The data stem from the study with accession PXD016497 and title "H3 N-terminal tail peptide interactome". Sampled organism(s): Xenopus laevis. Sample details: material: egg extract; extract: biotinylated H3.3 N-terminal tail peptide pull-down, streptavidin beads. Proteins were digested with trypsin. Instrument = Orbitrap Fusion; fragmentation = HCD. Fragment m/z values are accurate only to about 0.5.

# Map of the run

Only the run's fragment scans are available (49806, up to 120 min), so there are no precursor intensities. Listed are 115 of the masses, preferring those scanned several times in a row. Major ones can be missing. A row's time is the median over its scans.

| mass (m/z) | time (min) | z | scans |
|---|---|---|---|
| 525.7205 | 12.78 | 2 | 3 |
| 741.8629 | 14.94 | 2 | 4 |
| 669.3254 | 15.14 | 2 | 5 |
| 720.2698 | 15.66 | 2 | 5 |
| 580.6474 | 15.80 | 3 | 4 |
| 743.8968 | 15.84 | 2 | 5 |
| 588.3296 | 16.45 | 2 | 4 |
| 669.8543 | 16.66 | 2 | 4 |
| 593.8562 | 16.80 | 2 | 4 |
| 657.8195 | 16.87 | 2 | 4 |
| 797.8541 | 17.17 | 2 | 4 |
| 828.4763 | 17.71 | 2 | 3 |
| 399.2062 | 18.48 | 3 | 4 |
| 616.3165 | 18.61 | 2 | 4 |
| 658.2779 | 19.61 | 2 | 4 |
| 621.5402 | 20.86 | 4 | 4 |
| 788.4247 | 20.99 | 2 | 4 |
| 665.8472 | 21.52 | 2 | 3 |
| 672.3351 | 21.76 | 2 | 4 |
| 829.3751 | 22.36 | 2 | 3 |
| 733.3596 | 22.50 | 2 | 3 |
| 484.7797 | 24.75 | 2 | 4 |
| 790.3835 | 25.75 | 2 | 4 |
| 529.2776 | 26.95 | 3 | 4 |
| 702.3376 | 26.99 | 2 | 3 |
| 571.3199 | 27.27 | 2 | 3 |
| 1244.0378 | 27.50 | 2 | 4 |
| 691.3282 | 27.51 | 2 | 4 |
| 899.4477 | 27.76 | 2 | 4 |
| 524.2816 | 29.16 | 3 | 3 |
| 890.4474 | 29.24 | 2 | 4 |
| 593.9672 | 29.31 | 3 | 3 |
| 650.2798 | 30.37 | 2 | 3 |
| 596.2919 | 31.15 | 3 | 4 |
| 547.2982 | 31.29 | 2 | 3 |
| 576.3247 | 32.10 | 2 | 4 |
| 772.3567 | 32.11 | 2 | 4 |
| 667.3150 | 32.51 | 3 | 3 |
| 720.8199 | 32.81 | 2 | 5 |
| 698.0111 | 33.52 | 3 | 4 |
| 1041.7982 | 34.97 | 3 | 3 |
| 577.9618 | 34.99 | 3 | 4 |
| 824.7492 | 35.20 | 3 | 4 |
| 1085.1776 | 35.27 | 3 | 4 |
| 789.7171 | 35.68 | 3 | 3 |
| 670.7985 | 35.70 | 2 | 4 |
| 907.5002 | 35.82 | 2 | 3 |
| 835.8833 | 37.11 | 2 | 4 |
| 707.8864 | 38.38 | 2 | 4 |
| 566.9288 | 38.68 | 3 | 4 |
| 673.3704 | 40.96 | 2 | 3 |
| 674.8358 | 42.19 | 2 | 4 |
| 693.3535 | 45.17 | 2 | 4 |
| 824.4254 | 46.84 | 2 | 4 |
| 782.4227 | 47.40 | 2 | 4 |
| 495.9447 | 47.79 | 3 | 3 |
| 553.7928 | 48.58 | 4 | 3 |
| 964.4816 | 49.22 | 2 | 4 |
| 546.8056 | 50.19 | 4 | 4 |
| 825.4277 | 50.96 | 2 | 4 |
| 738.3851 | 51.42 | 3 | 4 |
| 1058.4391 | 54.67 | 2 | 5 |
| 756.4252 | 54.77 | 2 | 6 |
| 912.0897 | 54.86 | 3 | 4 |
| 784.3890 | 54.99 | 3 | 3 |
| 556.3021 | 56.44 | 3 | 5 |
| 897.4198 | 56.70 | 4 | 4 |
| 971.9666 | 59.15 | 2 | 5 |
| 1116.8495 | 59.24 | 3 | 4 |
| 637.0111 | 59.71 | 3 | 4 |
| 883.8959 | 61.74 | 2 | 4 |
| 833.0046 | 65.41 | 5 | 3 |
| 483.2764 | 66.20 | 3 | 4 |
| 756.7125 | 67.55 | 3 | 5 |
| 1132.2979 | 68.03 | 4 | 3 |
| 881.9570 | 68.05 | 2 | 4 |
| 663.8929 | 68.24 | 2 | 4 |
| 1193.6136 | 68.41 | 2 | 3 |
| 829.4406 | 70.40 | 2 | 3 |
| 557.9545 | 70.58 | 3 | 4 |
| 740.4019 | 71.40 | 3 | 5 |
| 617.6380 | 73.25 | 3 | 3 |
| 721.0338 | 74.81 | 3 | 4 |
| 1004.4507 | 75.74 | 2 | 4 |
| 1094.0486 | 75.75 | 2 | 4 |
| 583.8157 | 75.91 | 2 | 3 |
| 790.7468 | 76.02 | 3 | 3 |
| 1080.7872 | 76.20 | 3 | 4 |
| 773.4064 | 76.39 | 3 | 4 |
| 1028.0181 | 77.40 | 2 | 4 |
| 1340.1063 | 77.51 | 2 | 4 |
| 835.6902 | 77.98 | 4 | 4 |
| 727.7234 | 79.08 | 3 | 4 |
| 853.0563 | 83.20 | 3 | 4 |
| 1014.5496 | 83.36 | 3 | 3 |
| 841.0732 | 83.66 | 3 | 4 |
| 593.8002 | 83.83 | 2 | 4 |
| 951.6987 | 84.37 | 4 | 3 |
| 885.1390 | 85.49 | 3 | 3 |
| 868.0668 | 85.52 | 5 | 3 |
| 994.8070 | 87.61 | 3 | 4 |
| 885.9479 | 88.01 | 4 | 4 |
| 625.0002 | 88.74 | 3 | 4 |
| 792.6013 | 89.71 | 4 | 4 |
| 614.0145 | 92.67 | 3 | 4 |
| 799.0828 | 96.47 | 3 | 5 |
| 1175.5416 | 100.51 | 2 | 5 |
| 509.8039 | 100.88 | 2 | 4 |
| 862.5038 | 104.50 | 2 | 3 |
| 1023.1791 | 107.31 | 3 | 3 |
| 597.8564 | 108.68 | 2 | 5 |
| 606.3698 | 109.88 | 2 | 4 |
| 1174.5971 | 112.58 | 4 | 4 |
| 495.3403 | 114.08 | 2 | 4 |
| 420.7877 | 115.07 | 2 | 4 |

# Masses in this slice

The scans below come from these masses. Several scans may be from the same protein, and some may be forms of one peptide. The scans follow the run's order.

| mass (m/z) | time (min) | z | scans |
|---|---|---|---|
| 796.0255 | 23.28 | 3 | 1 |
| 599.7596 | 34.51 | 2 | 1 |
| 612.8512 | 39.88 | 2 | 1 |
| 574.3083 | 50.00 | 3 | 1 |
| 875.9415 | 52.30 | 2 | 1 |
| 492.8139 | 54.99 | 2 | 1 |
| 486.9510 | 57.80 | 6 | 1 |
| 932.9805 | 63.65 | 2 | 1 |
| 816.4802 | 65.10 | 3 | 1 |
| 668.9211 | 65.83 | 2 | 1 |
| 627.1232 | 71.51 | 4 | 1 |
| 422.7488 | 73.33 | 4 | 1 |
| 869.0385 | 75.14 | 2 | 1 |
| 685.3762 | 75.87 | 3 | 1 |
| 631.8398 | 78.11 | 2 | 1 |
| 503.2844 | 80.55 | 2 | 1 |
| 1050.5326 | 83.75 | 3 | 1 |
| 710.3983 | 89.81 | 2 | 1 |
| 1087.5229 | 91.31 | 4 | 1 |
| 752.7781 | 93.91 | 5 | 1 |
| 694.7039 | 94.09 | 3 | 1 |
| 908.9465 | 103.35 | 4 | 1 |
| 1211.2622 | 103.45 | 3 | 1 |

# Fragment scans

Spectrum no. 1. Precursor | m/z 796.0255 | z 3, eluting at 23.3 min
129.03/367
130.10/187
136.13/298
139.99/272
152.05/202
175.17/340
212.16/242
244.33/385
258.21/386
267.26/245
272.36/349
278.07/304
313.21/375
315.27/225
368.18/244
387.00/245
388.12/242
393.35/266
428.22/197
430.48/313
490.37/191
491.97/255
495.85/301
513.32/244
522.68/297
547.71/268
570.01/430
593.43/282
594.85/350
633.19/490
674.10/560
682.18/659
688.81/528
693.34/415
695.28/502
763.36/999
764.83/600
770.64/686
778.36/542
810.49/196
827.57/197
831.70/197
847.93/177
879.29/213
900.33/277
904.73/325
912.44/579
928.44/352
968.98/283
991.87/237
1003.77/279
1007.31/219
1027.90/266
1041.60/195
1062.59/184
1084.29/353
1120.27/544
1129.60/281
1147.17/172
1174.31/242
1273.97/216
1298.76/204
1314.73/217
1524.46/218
Peptide call: MAPSQNPHPQTTQMYPSPDMK
Confidence: 0.90
Protein: Nuclear receptor coactivator 3 (ncoa3, O57539)
Matched peaks:
mz,ion
278.07,y2
393.35,y3
490.37,y4
674.10,y6
1298.76,y11
879.29,y15 2+
387.00,b4
315.27,b6 2+
1120.27,b20 2+
129.03,y1-H2O
847.93,b15-H2O 2+
175.17,a2
136.13,immonium Y

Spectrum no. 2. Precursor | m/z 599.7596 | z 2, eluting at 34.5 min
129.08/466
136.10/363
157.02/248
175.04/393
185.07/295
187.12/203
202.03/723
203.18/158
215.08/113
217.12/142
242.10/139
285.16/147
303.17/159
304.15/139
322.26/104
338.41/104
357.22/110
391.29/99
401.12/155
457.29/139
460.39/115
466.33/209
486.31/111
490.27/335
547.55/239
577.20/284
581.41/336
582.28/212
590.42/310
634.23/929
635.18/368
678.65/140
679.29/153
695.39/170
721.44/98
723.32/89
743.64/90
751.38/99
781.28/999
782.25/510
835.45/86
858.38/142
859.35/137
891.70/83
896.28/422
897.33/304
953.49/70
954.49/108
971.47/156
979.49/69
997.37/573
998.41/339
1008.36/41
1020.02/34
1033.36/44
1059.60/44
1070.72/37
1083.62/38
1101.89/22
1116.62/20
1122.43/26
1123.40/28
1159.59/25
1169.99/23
Peptide call: SNTDFGSWER
Confidence: 0.99
Protein: Tuftelin-interacting protein 11 (tfip11, Q66J74)
Matched peaks:
mz,ion
175.04,y1
304.15,y2
490.27,y3
577.20,y4
634.23,y5
781.28,y6
391.29,y6 2+
896.28,y7
997.37,y8
202.03,b2
303.17,b3
157.02,y1-H2O
979.49,y8-H2O
185.07,b2-NH3
285.16,b3-H2O
401.12,b4-NH3
590.42,p-H2O 2+
635.18,y5 M+1
782.25,y6 M+1
897.33,y7 M+1
998.41,y8 M+1

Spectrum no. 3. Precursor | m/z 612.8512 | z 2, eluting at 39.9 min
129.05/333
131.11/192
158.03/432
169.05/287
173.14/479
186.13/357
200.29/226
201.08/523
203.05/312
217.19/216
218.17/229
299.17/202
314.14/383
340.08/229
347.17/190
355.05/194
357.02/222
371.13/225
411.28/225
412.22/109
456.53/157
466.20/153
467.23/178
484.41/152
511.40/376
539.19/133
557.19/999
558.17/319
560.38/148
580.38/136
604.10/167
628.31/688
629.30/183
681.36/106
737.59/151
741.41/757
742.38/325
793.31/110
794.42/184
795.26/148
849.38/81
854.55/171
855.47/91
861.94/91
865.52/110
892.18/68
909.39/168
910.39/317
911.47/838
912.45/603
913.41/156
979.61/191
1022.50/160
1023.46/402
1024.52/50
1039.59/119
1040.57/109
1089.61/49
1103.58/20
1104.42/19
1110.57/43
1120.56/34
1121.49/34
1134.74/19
Peptide call: NAQGIIAPIEAK
Confidence: 0.99
Protein: Tuftelin-interacting protein 11 (tfip11, Q66J74)
Matched peaks:
mz,ion
218.17,y2
347.17,y3
557.19,y5
628.31,y6
741.41,y7
854.55,y8
911.47,y9
456.53,y9 2+
1039.59,y10
1110.57,y11
186.13,b2
314.14,b3
371.13,b4
129.05,y1-H2O
201.08,y2-NH3
539.19,y5-H2O
169.05,b2-NH3
466.20,b5-H2O
467.23,b5-NH3
158.03,a2
604.10,p-H2O 2+
558.17,y5 M+1
629.30,y6 M+1
742.38,y7 M+1
855.47,y8 M+1
912.45,y9 M+1

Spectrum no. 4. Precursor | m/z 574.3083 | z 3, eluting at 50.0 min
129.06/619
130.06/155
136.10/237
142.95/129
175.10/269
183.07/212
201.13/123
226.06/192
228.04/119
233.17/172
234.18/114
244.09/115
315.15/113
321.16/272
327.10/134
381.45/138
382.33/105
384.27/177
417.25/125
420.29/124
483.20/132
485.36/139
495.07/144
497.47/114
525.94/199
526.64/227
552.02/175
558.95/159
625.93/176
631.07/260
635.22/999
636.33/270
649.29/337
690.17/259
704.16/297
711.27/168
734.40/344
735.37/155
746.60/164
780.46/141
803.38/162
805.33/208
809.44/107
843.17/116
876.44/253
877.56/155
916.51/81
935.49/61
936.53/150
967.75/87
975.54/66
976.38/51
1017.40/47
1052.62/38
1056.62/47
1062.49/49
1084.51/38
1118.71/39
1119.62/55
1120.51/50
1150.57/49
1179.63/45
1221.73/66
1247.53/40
Peptide call: GSVSAVTGSVAAVGSAVSSK
Confidence: 0.99
Protein: Transmembrane protein 263-A (tmem263-a, Q640X6)
Matched peaks:
mz,ion
321.16,y3
420.29,y4
635.22,y7
734.40,y8
805.33,y9
876.44,y10
975.54,y11
1062.49,y12
1119.62,y13
244.09,b3
916.51,b11
129.06,y1-H2O
226.06,b3-H2O
483.20,b6-H2O
485.36,b12-H2O 2+
636.33,y7 M+1
735.37,y8 M+1
877.56,y10 M+1
976.38,y11 M+1

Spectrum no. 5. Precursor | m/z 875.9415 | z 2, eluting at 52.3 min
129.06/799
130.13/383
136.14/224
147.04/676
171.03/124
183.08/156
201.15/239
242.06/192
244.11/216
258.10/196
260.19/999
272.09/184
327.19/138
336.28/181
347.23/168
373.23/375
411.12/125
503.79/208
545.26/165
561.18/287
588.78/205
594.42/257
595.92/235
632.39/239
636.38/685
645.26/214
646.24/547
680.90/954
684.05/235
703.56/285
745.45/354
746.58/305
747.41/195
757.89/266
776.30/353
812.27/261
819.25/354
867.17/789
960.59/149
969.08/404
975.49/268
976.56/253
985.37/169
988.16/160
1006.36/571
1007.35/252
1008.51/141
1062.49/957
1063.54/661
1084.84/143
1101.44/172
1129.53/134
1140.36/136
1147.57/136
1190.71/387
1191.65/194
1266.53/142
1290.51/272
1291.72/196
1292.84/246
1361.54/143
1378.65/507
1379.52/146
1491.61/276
Peptide call: [Acetyl]-ASGSDTKSDDLSTAILK
Confidence: 0.99
Protein: Transitional endoplasmic reticulum ATPase (vcp, P23787)
Matched peaks:
mz,ion
147.04,y1
260.19,y2
373.23,y3
545.26,y5
632.39,y6
745.45,y7
975.49,y9
1062.49,y10
1190.71,y11
595.92,y11 2+
1291.72,y12
646.24,y12 2+
819.25,y16 2+
201.15,b2
258.10,b3
561.18,b6
776.30,b8
1006.36,b10
503.79,b10 2+
1378.65,b14
1491.61,b15
129.06,y1-H2O
242.06,y2-H2O
183.08,b2-H2O
327.19,b4-H2O
1101.44,b11-H2O
1290.51,b13-NH3
1361.54,b14-NH3
867.17,p-H2O 2+
1007.35,b10 M+1
1063.54,y10 M+1
1191.65,y11 M+1
1379.52,b14 M+1

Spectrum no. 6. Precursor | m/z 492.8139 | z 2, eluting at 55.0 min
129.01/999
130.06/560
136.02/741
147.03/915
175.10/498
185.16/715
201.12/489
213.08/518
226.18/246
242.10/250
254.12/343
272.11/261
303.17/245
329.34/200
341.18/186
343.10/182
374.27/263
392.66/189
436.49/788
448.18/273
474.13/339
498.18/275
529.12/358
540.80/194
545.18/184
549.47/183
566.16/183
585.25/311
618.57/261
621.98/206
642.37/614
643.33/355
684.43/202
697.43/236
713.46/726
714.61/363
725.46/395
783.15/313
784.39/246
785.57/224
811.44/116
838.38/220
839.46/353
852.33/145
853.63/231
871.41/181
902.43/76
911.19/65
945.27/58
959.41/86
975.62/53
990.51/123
Peptide call: [Acetyl]-ASAALRILK
Confidence: 0.99
Protein: MICOS complex subunit MIC13 (LOC108713429, A0A1L8HXM2)
Matched peaks:
mz,ion
147.03,y1
529.12,y4
642.37,y5
713.46,y6
392.66,y7 2+
871.41,y8
436.49,y8 2+
201.12,b2
272.11,b3
343.10,b4
725.46,b7
838.38,b8
129.01,y1-H2O
242.10,y2-H2O
254.12,b3-H2O
697.43,a7
714.61,y6 M+1

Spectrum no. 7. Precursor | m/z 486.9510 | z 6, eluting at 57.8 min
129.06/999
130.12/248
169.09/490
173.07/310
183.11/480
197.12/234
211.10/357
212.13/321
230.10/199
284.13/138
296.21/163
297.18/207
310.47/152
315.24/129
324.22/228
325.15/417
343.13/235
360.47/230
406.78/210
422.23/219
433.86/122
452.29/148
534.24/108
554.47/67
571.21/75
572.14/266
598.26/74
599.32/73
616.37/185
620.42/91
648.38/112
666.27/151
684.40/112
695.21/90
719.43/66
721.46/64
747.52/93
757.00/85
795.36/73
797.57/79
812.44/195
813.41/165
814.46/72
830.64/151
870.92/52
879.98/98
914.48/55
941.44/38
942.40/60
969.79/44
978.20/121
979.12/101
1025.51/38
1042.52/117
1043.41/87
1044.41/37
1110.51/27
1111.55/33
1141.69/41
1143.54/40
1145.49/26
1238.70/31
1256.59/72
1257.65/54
Peptide call: AASIPAPLIKPVVFAGKDVTEPVKGFHK
Confidence: 0.99
Protein: Dihydrolipoamide acetyltransferase component of pyruvate dehydrogenase complex (dbt.L, Q642P5)
Matched peaks:
mz,ion
284.13,y2
616.37,y5
812.44,y7
406.78,y7 2+
941.44,y8
1042.52,y9
1256.59,y11
757.00,y14 2+
830.64,y15 2+
978.20,y18 2+
695.21,y19 3+
230.10,b3
343.13,b4
129.06,y1-H2O
598.26,y5-H2O
795.36,y7-NH3
1025.51,y9-NH3
1238.70,y11-H2O
870.92,y16-H2O 2+
325.15,b4-H2O
422.23,b5-H2O
315.24,a4
1043.41,y9 M+1

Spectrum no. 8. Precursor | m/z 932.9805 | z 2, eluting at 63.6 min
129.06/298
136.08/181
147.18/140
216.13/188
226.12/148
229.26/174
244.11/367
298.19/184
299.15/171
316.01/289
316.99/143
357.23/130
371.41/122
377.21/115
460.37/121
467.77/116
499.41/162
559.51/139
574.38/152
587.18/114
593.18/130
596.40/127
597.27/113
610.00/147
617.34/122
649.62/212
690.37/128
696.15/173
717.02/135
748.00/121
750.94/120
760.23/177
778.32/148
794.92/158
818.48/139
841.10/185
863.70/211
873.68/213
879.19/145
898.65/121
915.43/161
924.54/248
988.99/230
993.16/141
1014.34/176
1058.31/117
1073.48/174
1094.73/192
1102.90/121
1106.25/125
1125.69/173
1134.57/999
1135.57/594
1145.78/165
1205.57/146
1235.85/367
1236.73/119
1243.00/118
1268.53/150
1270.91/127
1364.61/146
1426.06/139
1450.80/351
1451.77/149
Peptide call: LDSVSQTPSSYIETLPK
Confidence: 0.99
Protein: Nucleosome assembly protein 1-like 4 isoform X1 (nap1l4.S, A0A8J0V1H0)
Matched peaks:
mz,ion
147.18,y1
244.11,y2
357.23,y3
587.18,y5
863.70,y7
1134.57,y10
1235.85,y11
1450.80,y13
229.26,b2
316.01,b3
915.43,b9
129.06,y1-H2O
226.12,y2-H2O
298.19,b3-H2O
136.08,immonium Y
1135.57,y10 M+1
1236.73,y11 M+1
1451.77,y13 M+1

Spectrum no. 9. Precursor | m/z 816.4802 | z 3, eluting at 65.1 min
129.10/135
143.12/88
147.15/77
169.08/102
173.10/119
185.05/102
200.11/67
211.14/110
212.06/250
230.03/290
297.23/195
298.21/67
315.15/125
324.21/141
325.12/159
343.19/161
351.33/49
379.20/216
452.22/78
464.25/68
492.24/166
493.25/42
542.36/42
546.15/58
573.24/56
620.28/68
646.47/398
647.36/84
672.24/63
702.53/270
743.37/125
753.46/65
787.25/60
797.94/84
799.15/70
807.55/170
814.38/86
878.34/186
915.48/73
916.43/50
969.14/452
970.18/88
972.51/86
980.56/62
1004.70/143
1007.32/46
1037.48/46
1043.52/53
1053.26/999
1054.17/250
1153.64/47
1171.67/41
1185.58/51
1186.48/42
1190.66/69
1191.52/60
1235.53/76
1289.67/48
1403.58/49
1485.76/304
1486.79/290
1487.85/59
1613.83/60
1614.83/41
Relative to scan 7, this peptide measures about 469.24 Da lighter. Recurring here: scan 7's b3. Moved by the same mass, divided by the ion's charge: scan 7's y5 to 147.15 (y1 here), y9 to 573.24 (y5 here), y11 to 787.25 (y7 here), y18 2+ to 743.37 (y14 2+ here).
Peptide call: AASIPAPLIKPVVFAGKDVTEPVK
Confidence: 0.99
Protein: Dihydrolipoamide acetyltransferase component of pyruvate dehydrogenase complex (dbt.L, Q642P5)
Matched peaks:
mz,ion
147.15,y1
573.24,y5
672.24,y6
787.25,y7
915.48,y8
972.51,y9
1043.52,y10
1190.66,y11
1289.67,y12
1485.76,y14
743.37,y14 2+
1613.83,y15
807.55,y15 2+
969.14,y18 2+
646.47,y18 3+
1004.70,y19 2+
143.12,b2
230.03,b3
129.10,y1-H2O
212.06,b3-H2O
315.15,a4
325.12,b4-H2O or y3-H2O
343.19,y3 or b4
702.53,y20 3+ or b21 3+
1053.26,y20 2+ or b21 2+
916.43,y8 M+1
1191.52,y11 M+1
1486.79,y14 M+1
1614.83,y15 M+1

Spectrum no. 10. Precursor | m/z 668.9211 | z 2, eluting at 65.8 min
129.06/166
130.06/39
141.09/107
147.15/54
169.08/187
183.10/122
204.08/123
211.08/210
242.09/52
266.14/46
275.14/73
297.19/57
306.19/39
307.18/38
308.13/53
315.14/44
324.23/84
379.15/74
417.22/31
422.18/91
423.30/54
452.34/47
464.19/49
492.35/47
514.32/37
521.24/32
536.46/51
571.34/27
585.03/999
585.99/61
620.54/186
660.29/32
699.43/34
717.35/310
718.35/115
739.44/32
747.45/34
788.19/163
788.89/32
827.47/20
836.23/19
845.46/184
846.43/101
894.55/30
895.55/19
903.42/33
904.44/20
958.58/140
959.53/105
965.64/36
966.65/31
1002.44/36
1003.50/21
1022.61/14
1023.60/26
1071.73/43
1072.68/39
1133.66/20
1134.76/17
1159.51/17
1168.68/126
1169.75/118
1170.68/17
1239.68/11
Peptide call: PAPLIKPVVFAGK
Confidence: 0.99
Protein: Dihydrolipoamide acetyltransferase component of pyruvate dehydrogenase complex (dbt.L, Q642P5)
Matched peaks:
mz,ion
147.15,y1
204.08,y2
275.14,y3
422.18,y4
521.24,y5
717.35,y7
845.46,y8
958.58,y9
1071.73,y10
536.46,y10 2+
1168.68,y11
585.03,y11 2+
169.08,b2
266.14,b3
379.15,b4
492.35,b5
1133.66,b11
129.06,y1-H2O
827.47,y8-H2O
699.43,b7-H2O
141.09,a2
464.19,a5
718.35,y7 M+1
846.43,y8 M+1
959.53,y9 M+1
1134.76,b11 M+1

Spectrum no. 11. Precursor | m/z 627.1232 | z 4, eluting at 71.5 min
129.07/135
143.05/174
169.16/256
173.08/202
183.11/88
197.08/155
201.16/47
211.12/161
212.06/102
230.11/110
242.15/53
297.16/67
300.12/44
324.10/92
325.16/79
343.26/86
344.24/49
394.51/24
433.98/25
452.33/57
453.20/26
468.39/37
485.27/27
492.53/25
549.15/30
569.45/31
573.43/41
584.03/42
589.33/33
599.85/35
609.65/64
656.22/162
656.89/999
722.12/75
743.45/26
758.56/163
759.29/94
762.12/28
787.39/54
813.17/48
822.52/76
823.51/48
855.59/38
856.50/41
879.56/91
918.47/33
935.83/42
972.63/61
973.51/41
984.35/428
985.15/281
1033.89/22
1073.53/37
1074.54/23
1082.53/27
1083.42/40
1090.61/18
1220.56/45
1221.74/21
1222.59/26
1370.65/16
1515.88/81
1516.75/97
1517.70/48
Peptide call: AASIPVPLIKPVVFTGKDVTEPVK
Confidence: 0.99
Protein: a variant or close relative of Dihydrolipoamide acetyltransferase component of pyruvate dehydrogenase complex (dbt.L, Q642P5)
Matched peaks:
mz,ion
573.43,y5
1220.56,y11
1515.88,y14
822.52,y15 2+
935.83,y17 2+
984.35,y18 2+
656.89,y18 3+
1033.89,y19 2+
143.05,b2
230.11,b3
129.07,y1-H2O
343.26,y3 or b4
758.56,y14 2+ or b15-H2O 2+
1221.74,y11 M+1

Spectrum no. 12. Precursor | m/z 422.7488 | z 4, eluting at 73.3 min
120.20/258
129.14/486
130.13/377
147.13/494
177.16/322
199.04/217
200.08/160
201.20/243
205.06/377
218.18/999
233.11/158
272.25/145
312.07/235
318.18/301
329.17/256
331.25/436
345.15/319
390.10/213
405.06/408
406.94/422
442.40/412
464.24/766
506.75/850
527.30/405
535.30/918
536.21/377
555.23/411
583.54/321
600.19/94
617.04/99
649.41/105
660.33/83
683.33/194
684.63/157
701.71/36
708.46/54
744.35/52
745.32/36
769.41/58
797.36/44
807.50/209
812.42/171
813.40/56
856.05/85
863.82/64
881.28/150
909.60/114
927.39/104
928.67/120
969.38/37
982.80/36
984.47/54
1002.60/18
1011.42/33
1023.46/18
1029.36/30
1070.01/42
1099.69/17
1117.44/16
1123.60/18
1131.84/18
Peptide call: DGRILKEDILGFLAK
Confidence: 0.99
Protein: Dihydrolipoamide acetyltransferase component of pyruvate dehydrogenase complex (dbt.L, Q642P5)
Matched peaks:
mz,ion
147.13,y1
218.18,y2
331.25,y3
535.30,y5
329.17,b3
555.23,b5
683.33,b6
812.42,b7
406.94,b7 2+
927.39,b8
464.24,b8 2+
129.14,y1-H2O
201.20,y2-NH3
312.07,b3-NH3
120.20,immonium F
536.21,y5 M+1
813.40,b7 M+1

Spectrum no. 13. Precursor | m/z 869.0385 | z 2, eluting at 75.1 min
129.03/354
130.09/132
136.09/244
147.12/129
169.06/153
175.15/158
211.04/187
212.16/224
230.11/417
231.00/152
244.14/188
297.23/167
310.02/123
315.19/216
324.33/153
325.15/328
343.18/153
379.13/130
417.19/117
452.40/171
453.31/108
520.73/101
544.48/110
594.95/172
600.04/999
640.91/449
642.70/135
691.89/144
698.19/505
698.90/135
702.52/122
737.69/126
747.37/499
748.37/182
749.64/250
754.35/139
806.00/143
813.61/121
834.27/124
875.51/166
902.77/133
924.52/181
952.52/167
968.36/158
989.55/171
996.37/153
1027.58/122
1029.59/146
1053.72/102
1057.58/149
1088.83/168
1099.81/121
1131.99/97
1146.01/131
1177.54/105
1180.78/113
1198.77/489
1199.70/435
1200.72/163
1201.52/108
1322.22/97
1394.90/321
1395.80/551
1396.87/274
Against scan 11, the neutral mass is about 768.40 Da lighter. The peaks in common include scan 11's b3. Shifted by that mass, divided by the ion's charge: that scan's y11 to 452.40 (y4 here), y14 to 747.37 (y7 here), y18 2+ to 600.04 (y11 2+ here).
Peptide call: AASIPVPLIKPVVFTGK
Confidence: 0.99
Protein: a variant or close relative of Dihydrolipoamide acetyltransferase component of pyruvate dehydrogenase complex (dbt.L, Q642P5)
Matched peaks:
mz,ion
147.12,y1
452.40,y4
747.37,y7
875.51,y8
1198.77,y11
600.04,y11 2+
1394.90,y13
698.19,y13 2+
230.11,b3
343.18,b4
749.64,b8
544.48,b11 2+
129.03,y1-H2O
1180.78,y11-H2O
212.16,b3-H2O
325.15,b4-H2O
315.19,a4
748.37,y7 M+1
1199.70,y11 M+1

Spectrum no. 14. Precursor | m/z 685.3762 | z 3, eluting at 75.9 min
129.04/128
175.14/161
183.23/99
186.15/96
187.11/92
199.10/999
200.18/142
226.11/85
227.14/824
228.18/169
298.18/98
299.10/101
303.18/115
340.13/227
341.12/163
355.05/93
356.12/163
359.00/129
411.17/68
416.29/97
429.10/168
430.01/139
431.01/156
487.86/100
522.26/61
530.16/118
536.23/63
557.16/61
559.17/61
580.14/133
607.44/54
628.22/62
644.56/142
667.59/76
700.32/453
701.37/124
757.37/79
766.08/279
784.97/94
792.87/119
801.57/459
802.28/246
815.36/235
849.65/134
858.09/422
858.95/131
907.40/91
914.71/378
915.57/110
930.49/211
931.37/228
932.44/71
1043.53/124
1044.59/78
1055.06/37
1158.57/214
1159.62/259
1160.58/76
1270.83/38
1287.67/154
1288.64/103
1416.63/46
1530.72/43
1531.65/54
Peptide call: LLLLANEEDLDDGLNLKR
Confidence: 0.99
Protein: Translation initiation factor eIF2B subunit gamma (eif2b3.L, A0A8J1MVN3)
Matched peaks:
mz,ion
175.14,y1
303.18,y2
416.29,y3
530.16,y4
700.32,y6
815.36,y7
930.49,y8
1043.53,y9
522.26,y9 2+
1158.57,y10
580.14,y10 2+
1287.67,y11
644.56,y11 2+
1416.63,y12
1530.72,y13
766.08,y13 2+
801.57,y14 2+
858.09,y15 2+
914.71,y16 2+
227.14,b2
340.13,b3
931.37,b17-H2O 2+
199.10,a2
701.37,y6 M+1
1044.59,y9 M+1
1288.64,y11 M+1

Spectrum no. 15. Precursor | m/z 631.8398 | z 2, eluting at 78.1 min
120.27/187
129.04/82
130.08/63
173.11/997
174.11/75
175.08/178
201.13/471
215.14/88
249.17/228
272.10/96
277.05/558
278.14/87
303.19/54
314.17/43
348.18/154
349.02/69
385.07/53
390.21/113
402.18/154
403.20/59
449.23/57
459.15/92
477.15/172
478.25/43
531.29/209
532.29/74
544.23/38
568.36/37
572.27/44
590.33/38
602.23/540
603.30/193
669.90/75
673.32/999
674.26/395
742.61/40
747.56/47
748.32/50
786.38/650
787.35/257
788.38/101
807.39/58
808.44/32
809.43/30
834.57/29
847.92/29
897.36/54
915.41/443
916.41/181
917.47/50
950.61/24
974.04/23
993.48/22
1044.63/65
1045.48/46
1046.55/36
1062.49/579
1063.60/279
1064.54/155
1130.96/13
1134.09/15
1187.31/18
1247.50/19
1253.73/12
Peptide call: SIFEIAAELNR
Confidence: 0.99
Protein: Dihydrolipoamide acetyltransferase component of pyruvate dehydrogenase complex (dbt.L, Q642P5)
Matched peaks:
mz,ion
175.08,y1
402.18,y3
531.29,y4
602.23,y5
673.32,y6
786.38,y7
915.41,y8
1062.49,y9
201.13,b2
348.18,b3
477.15,b4
590.33,b5
272.10,y2-NH3
897.36,y8-H2O
1044.63,y9-H2O
459.15,b4-H2O
572.27,b5-H2O
173.11,a2
403.20,y3 M+1
478.25,b4 M+1
532.29,y4 M+1
603.30,y5 M+1
674.26,y6 M+1
787.35,y7 M+1
916.41,y8 M+1
1063.60,y9 M+1

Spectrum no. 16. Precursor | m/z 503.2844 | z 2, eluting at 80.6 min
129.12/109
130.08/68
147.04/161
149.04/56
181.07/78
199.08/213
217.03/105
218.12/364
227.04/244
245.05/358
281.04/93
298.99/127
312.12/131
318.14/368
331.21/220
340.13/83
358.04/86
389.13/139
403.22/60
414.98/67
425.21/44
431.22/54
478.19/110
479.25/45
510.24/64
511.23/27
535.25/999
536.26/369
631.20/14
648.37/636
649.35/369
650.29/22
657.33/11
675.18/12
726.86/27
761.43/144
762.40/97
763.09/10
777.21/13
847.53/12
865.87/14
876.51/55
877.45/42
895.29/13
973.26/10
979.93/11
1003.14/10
Compared with scan 12, this peptide measures about 682.41 Da lighter. Recurring here: that scan's y1, y2, y3 and y5. Moved by the same mass: scan 12's b8 to 245.05 (b2 here).
Peptide call: EDILGFLAK
Confidence: 0.99
Protein: Dihydrolipoamide acetyltransferase component of pyruvate dehydrogenase complex (dbt.L, Q642P5)
Matched peaks:
mz,ion
147.04,y1
218.12,y2
331.21,y3
478.19,y4
535.25,y5
648.37,y6
761.43,y7
876.51,y8
245.05,b2
358.04,b3
675.18,b6
129.12,y1-H2O
227.04,b2-H2O
340.13,b3-H2O
510.24,b5-H2O
217.03,a2
479.25,y4 M+1
511.23,b5-H2O M+1
536.26,y5 M+1

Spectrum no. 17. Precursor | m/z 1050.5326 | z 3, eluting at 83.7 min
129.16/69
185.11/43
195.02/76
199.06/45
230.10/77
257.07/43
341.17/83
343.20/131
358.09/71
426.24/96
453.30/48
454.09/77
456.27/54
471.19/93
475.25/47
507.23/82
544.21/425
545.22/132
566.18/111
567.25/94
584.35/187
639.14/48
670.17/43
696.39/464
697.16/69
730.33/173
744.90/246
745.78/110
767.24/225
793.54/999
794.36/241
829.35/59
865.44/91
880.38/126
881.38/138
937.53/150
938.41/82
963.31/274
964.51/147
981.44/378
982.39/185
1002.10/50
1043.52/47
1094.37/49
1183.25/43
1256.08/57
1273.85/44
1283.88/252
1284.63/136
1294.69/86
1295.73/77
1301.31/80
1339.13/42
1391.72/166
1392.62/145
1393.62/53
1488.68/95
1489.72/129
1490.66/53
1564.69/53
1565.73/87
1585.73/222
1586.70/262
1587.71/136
Peptide call: QTGAILPPSPQMEITPPPPTFETSTQQQK
Confidence: 0.90
Protein: a variant or close relative of Dihydrolipoamide acetyltransferase component of pyruvate dehydrogenase complex (dbt.L, Q642P5)
Matched peaks:
mz,ion
475.25,y8 2+
1294.69,y11
1391.72,y12
696.39,y12 2+
1488.68,y13
744.90,y13 2+
1585.73,y14
793.54,y14 2+
1094.37,y19 2+
1283.88,y23 2+
230.10,b2
358.09,b4
471.19,b5
584.35,b6
865.44,b9
1564.69,b15
880.38,b17 2+
129.16,y1-H2O
453.30,b5-H2O
454.09,b5-NH3
1301.31,b25-H2O 2+
341.17,b4-NH3 or b7 2+
1295.73,y11 M+1
1392.62,y12 M+1
1586.70,y14 M+1

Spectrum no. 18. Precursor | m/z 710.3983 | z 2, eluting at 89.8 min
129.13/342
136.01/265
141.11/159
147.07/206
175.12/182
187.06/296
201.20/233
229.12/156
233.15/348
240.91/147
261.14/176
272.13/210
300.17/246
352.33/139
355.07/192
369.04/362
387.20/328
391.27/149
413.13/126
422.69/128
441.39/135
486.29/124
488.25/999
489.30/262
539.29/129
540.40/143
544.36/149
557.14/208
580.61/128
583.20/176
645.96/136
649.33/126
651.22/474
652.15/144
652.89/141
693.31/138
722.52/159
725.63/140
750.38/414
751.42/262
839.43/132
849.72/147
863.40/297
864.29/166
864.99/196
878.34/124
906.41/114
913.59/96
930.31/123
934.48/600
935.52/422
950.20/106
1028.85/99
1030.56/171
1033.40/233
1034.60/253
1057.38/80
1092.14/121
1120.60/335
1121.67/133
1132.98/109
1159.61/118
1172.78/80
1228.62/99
Peptide call: ADLSVAIVYPLMK
Confidence: 0.99
Protein: Tuftelin-interacting protein 11 (tfip11, Q66J74)
Matched peaks:
mz,ion
147.07,y1
391.27,y3
488.25,y4
651.22,y5
750.38,y6
863.40,y7
934.48,y8
1120.60,y10
187.06,b2
300.17,b3
387.20,b4
486.29,b5
557.14,b6
129.13,y1-H2O
369.04,b4-H2O
539.29,b6-H2O
272.13,a3
136.01,immonium Y
489.30,y4 M+1
652.15,y5 M+1
864.29,y7 M+1
935.52,y8 M+1
1121.67,y10 M+1

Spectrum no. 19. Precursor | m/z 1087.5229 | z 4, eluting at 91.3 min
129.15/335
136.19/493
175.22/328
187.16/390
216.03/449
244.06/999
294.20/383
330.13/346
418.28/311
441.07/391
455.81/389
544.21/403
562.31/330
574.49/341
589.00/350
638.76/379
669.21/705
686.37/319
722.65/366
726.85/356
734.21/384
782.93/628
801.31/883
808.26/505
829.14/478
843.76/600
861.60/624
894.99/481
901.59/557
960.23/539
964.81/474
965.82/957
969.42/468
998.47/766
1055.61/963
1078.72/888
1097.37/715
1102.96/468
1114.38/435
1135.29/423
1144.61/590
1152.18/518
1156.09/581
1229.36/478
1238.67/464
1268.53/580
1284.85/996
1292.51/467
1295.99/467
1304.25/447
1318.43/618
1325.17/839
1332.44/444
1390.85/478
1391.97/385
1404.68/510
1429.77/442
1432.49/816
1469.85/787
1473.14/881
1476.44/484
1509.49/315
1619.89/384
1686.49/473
Peptide call: unknown

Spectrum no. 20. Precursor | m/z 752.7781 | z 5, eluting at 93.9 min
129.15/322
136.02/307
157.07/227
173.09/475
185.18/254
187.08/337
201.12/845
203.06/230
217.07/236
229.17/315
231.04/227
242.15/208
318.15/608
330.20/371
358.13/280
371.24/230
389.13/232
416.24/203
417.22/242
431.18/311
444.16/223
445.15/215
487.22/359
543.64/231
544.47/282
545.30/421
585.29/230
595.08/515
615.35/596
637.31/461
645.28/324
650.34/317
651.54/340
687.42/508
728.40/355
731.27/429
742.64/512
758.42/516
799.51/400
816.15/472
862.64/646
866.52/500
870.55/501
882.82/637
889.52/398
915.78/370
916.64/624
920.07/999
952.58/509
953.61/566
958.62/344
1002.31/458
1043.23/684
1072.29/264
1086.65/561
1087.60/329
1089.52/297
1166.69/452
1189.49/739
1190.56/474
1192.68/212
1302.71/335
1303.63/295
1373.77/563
Peptide call: LSDDVDLEQVANETHGHVGADLAALCSEAALQAIRK
Confidence: 0.99
Protein: Transitional endoplasmic reticulum ATPase (vcp, P23787)
Matched peaks:
mz,ion
416.24,y3
487.22,y4
615.35,y5
728.40,y6
799.51,y7
870.55,y8
1086.65,y10
1302.71,y12
1373.77,y13
687.42,y13 2+
1166.69,y23 2+
882.82,y26 3+
958.62,y28 3+
201.12,b2
431.18,b4
645.28,b6
758.42,b7
444.16,b8 2+
862.64,b16 2+
173.09,a2
1087.60,y10 M+1
1303.63,y12 M+1

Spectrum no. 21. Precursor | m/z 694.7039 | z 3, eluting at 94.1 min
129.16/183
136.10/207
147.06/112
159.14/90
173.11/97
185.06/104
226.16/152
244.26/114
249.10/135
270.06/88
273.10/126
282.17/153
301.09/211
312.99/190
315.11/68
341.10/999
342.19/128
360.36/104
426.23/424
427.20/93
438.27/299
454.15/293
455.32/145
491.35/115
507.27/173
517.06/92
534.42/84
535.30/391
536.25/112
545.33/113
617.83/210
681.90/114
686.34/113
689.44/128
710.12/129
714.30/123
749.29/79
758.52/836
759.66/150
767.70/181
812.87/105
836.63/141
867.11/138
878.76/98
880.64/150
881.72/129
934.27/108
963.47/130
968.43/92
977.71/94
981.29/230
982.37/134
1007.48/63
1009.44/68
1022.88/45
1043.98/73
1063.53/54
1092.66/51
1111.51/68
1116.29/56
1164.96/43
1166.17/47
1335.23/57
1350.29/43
Peptide call: [Gln->pyro-Glu]-QTGAILPPSPQMEITPPPPK
Confidence: 0.99
Protein: Dihydrolipoamide acetyltransferase component of pyruvate dehydrogenase complex (dbt.L, Q642P5)
Matched peaks:
mz,ion
147.06,y1
244.26,y2
438.27,y4
535.30,y5
1009.44,y9
617.83,y11 2+
710.12,y13 2+
758.52,y14 2+
270.06,b3
454.15,b5
968.43,b19 2+
129.16,y1-H2O
226.16,y2-H2O
185.06,a2
426.23,a5
341.10,b4 or y3
536.25,y5 M+1

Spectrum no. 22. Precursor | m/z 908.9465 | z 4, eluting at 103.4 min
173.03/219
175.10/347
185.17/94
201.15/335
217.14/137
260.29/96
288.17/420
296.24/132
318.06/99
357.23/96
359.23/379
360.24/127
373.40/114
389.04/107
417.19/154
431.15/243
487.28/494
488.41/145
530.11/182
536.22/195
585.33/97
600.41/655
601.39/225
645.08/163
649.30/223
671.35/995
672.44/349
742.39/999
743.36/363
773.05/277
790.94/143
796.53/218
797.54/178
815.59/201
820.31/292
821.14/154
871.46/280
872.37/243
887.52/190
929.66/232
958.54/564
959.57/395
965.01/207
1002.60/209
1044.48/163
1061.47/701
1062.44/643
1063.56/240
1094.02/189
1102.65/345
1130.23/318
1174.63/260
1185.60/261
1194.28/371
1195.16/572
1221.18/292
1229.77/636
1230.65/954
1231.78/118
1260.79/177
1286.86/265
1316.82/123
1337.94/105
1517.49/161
Peptide call: LSDDVDLEQVANETHGHVGADLAALCSEAALQAIR at M+1
Confidence: 0.90
Protein: Transitional endoplasmic reticulum ATPase (vcp, P23787)
Matched peaks:
mz,ion
175.10,y1
288.17,y2
359.23,y3
487.28,y4
600.41,y5
671.35,y6
742.39,y7
871.46,y8
958.54,y9
1061.47,y10
1174.63,y11
1316.82,y13
1102.65,y22 2+
201.15,b2
431.15,b4
530.11,b5
887.52,b8
1185.60,b11
1194.28,b23 2+
796.53,b23 3+
1229.77,b24 2+
820.31,b24 3+
1337.94,b26 2+
173.03,a2
1044.48,b20 2+ or y10-NH3
360.24,y3 M+1
488.41,y4 M+1
601.39,y5 M+1
672.44,y6 M+1
743.36,y7 M+1
959.57,y9 M+1

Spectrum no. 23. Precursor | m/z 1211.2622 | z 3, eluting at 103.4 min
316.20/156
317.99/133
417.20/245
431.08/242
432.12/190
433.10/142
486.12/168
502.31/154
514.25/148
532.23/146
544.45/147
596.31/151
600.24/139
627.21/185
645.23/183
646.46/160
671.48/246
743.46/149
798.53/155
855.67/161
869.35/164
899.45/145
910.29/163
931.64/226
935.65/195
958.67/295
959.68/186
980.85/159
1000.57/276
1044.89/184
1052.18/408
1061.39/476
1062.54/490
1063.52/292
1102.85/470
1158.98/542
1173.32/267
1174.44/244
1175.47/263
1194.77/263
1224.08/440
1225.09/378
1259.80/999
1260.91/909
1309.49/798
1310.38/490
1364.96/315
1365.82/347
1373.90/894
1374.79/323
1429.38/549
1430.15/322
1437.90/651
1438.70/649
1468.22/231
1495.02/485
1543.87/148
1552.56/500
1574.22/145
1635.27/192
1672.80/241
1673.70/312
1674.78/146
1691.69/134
Relative to scan 20, this peptide measures about 128.09 Da lighter. Recurring here: that scan's b4 and b6. Moved by the same mass, divided by the ion's charge: scan 20's y6 to 600.24 (y5 here), y7 to 671.48 (y6 here), y10 to 958.67 (y9 here), y23 2+ to 1102.85 (y22 2+ here).
Peptide call: LSDDVDLEQVANETHGHVGADLAALCSEAALQAIR
Confidence: 0.99
Protein: Transitional endoplasmic reticulum ATPase (vcp, P23787)
Matched peaks:
mz,ion
600.24,y5
671.48,y6
958.67,y9
1061.39,y10
1052.18,y21 2+
1102.85,y22 2+
1224.08,y24 2+
1259.80,y25 2+
1309.49,y26 2+
1437.90,y28 2+
316.20,b3
431.08,b4
645.23,b6
980.85,b18 2+
1044.89,b20 2+
1158.98,b22 2+
627.21,b6-H2O
869.35,b8-H2O
502.31,a5
1672.80,y17 or b33 2+
959.68,y9 M+1

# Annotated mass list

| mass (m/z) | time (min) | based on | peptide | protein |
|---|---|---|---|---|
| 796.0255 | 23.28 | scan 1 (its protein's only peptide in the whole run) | MAPSQNPHPQTTQMYPSPDMK | ncoa3 (rests on one peptide) |
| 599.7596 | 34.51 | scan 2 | SNTDFGSWER | tfip11 |
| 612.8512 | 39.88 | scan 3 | NAQGIIAPIEAK | tfip11 |
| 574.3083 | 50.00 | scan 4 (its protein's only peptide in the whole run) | GSVSAVTGSVAAVGSAVSSK | tmem263-a (rests on one peptide) |
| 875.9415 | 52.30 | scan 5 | [Acetyl]-ASGSDTKSDDLSTAILK | vcp |
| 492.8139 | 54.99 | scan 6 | [Acetyl]-ASAALRILK | MICOS complex subunit MIC13 (A0A1L8HXM2) |
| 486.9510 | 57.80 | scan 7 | AASIPAPLIKPVVFAGKDVTEPVKGFHK | dbt.L |
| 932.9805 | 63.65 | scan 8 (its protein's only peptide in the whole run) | LDSVSQTPSSYIETLPK | nap1l4.S (rests on one peptide) |
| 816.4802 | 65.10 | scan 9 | AASIPAPLIKPVVFAGKDVTEPVK | dbt.L |
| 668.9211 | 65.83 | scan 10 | PAPLIKPVVFAGK | dbt.L |
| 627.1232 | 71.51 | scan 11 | AASIPVPLIKPVVFTGKDVTEPVK | a variant or close relative of dbt.L |
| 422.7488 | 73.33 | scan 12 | DGRILKEDILGFLAK | dbt.L |
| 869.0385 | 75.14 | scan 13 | AASIPVPLIKPVVFTGK | a variant or close relative of dbt.L |
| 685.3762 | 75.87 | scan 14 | LLLLANEEDLDDGLNLKR | eif2b3.L |
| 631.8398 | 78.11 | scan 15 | SIFEIAAELNR | dbt.L |
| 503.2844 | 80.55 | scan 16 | EDILGFLAK | dbt.L |
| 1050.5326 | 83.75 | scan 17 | QTGAILPPSPQMEITPPPPTFETSTQQQK | a variant or close relative of dbt.L |
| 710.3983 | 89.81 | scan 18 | ADLSVAIVYPLMK | tfip11 |
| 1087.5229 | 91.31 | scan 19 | unknown | - |
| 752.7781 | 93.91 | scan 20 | LSDDVDLEQVANETHGHVGADLAALCSEAALQAIRK | vcp |
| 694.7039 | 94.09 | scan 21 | [Gln->pyro-Glu]-QTGAILPPSPQMEITPPPPK | dbt.L |
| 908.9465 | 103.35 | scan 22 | LSDDVDLEQVANETHGHVGADLAALCSEAALQAIR at M+1 | vcp |
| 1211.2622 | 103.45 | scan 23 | LSDDVDLEQVANETHGHVGADLAALCSEAALQAIR | vcp |

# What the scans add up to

- Scans 2, 3 and 18: 3 peptides of Tuftelin-interacting protein 11 (tfip11, Q66J74). These scans cover residues 134-143, 167-178 and 410-422 of its 824 residues.
- Scans 5, 20, 22 and 23: 3 peptides of Transitional endoplasmic reticulum ATPase (vcp, P23787). These scans cover residues 2-18 and 390-425 of its 805 residues.
- Scans 7, 9, 10, 11, 12, 13, 15, 16, 17 and 21: 10 peptides of Dihydrolipoamide acetyltransferase component of pyruvate dehydrogenase complex (dbt.L, Q642P5) or of its close relatives.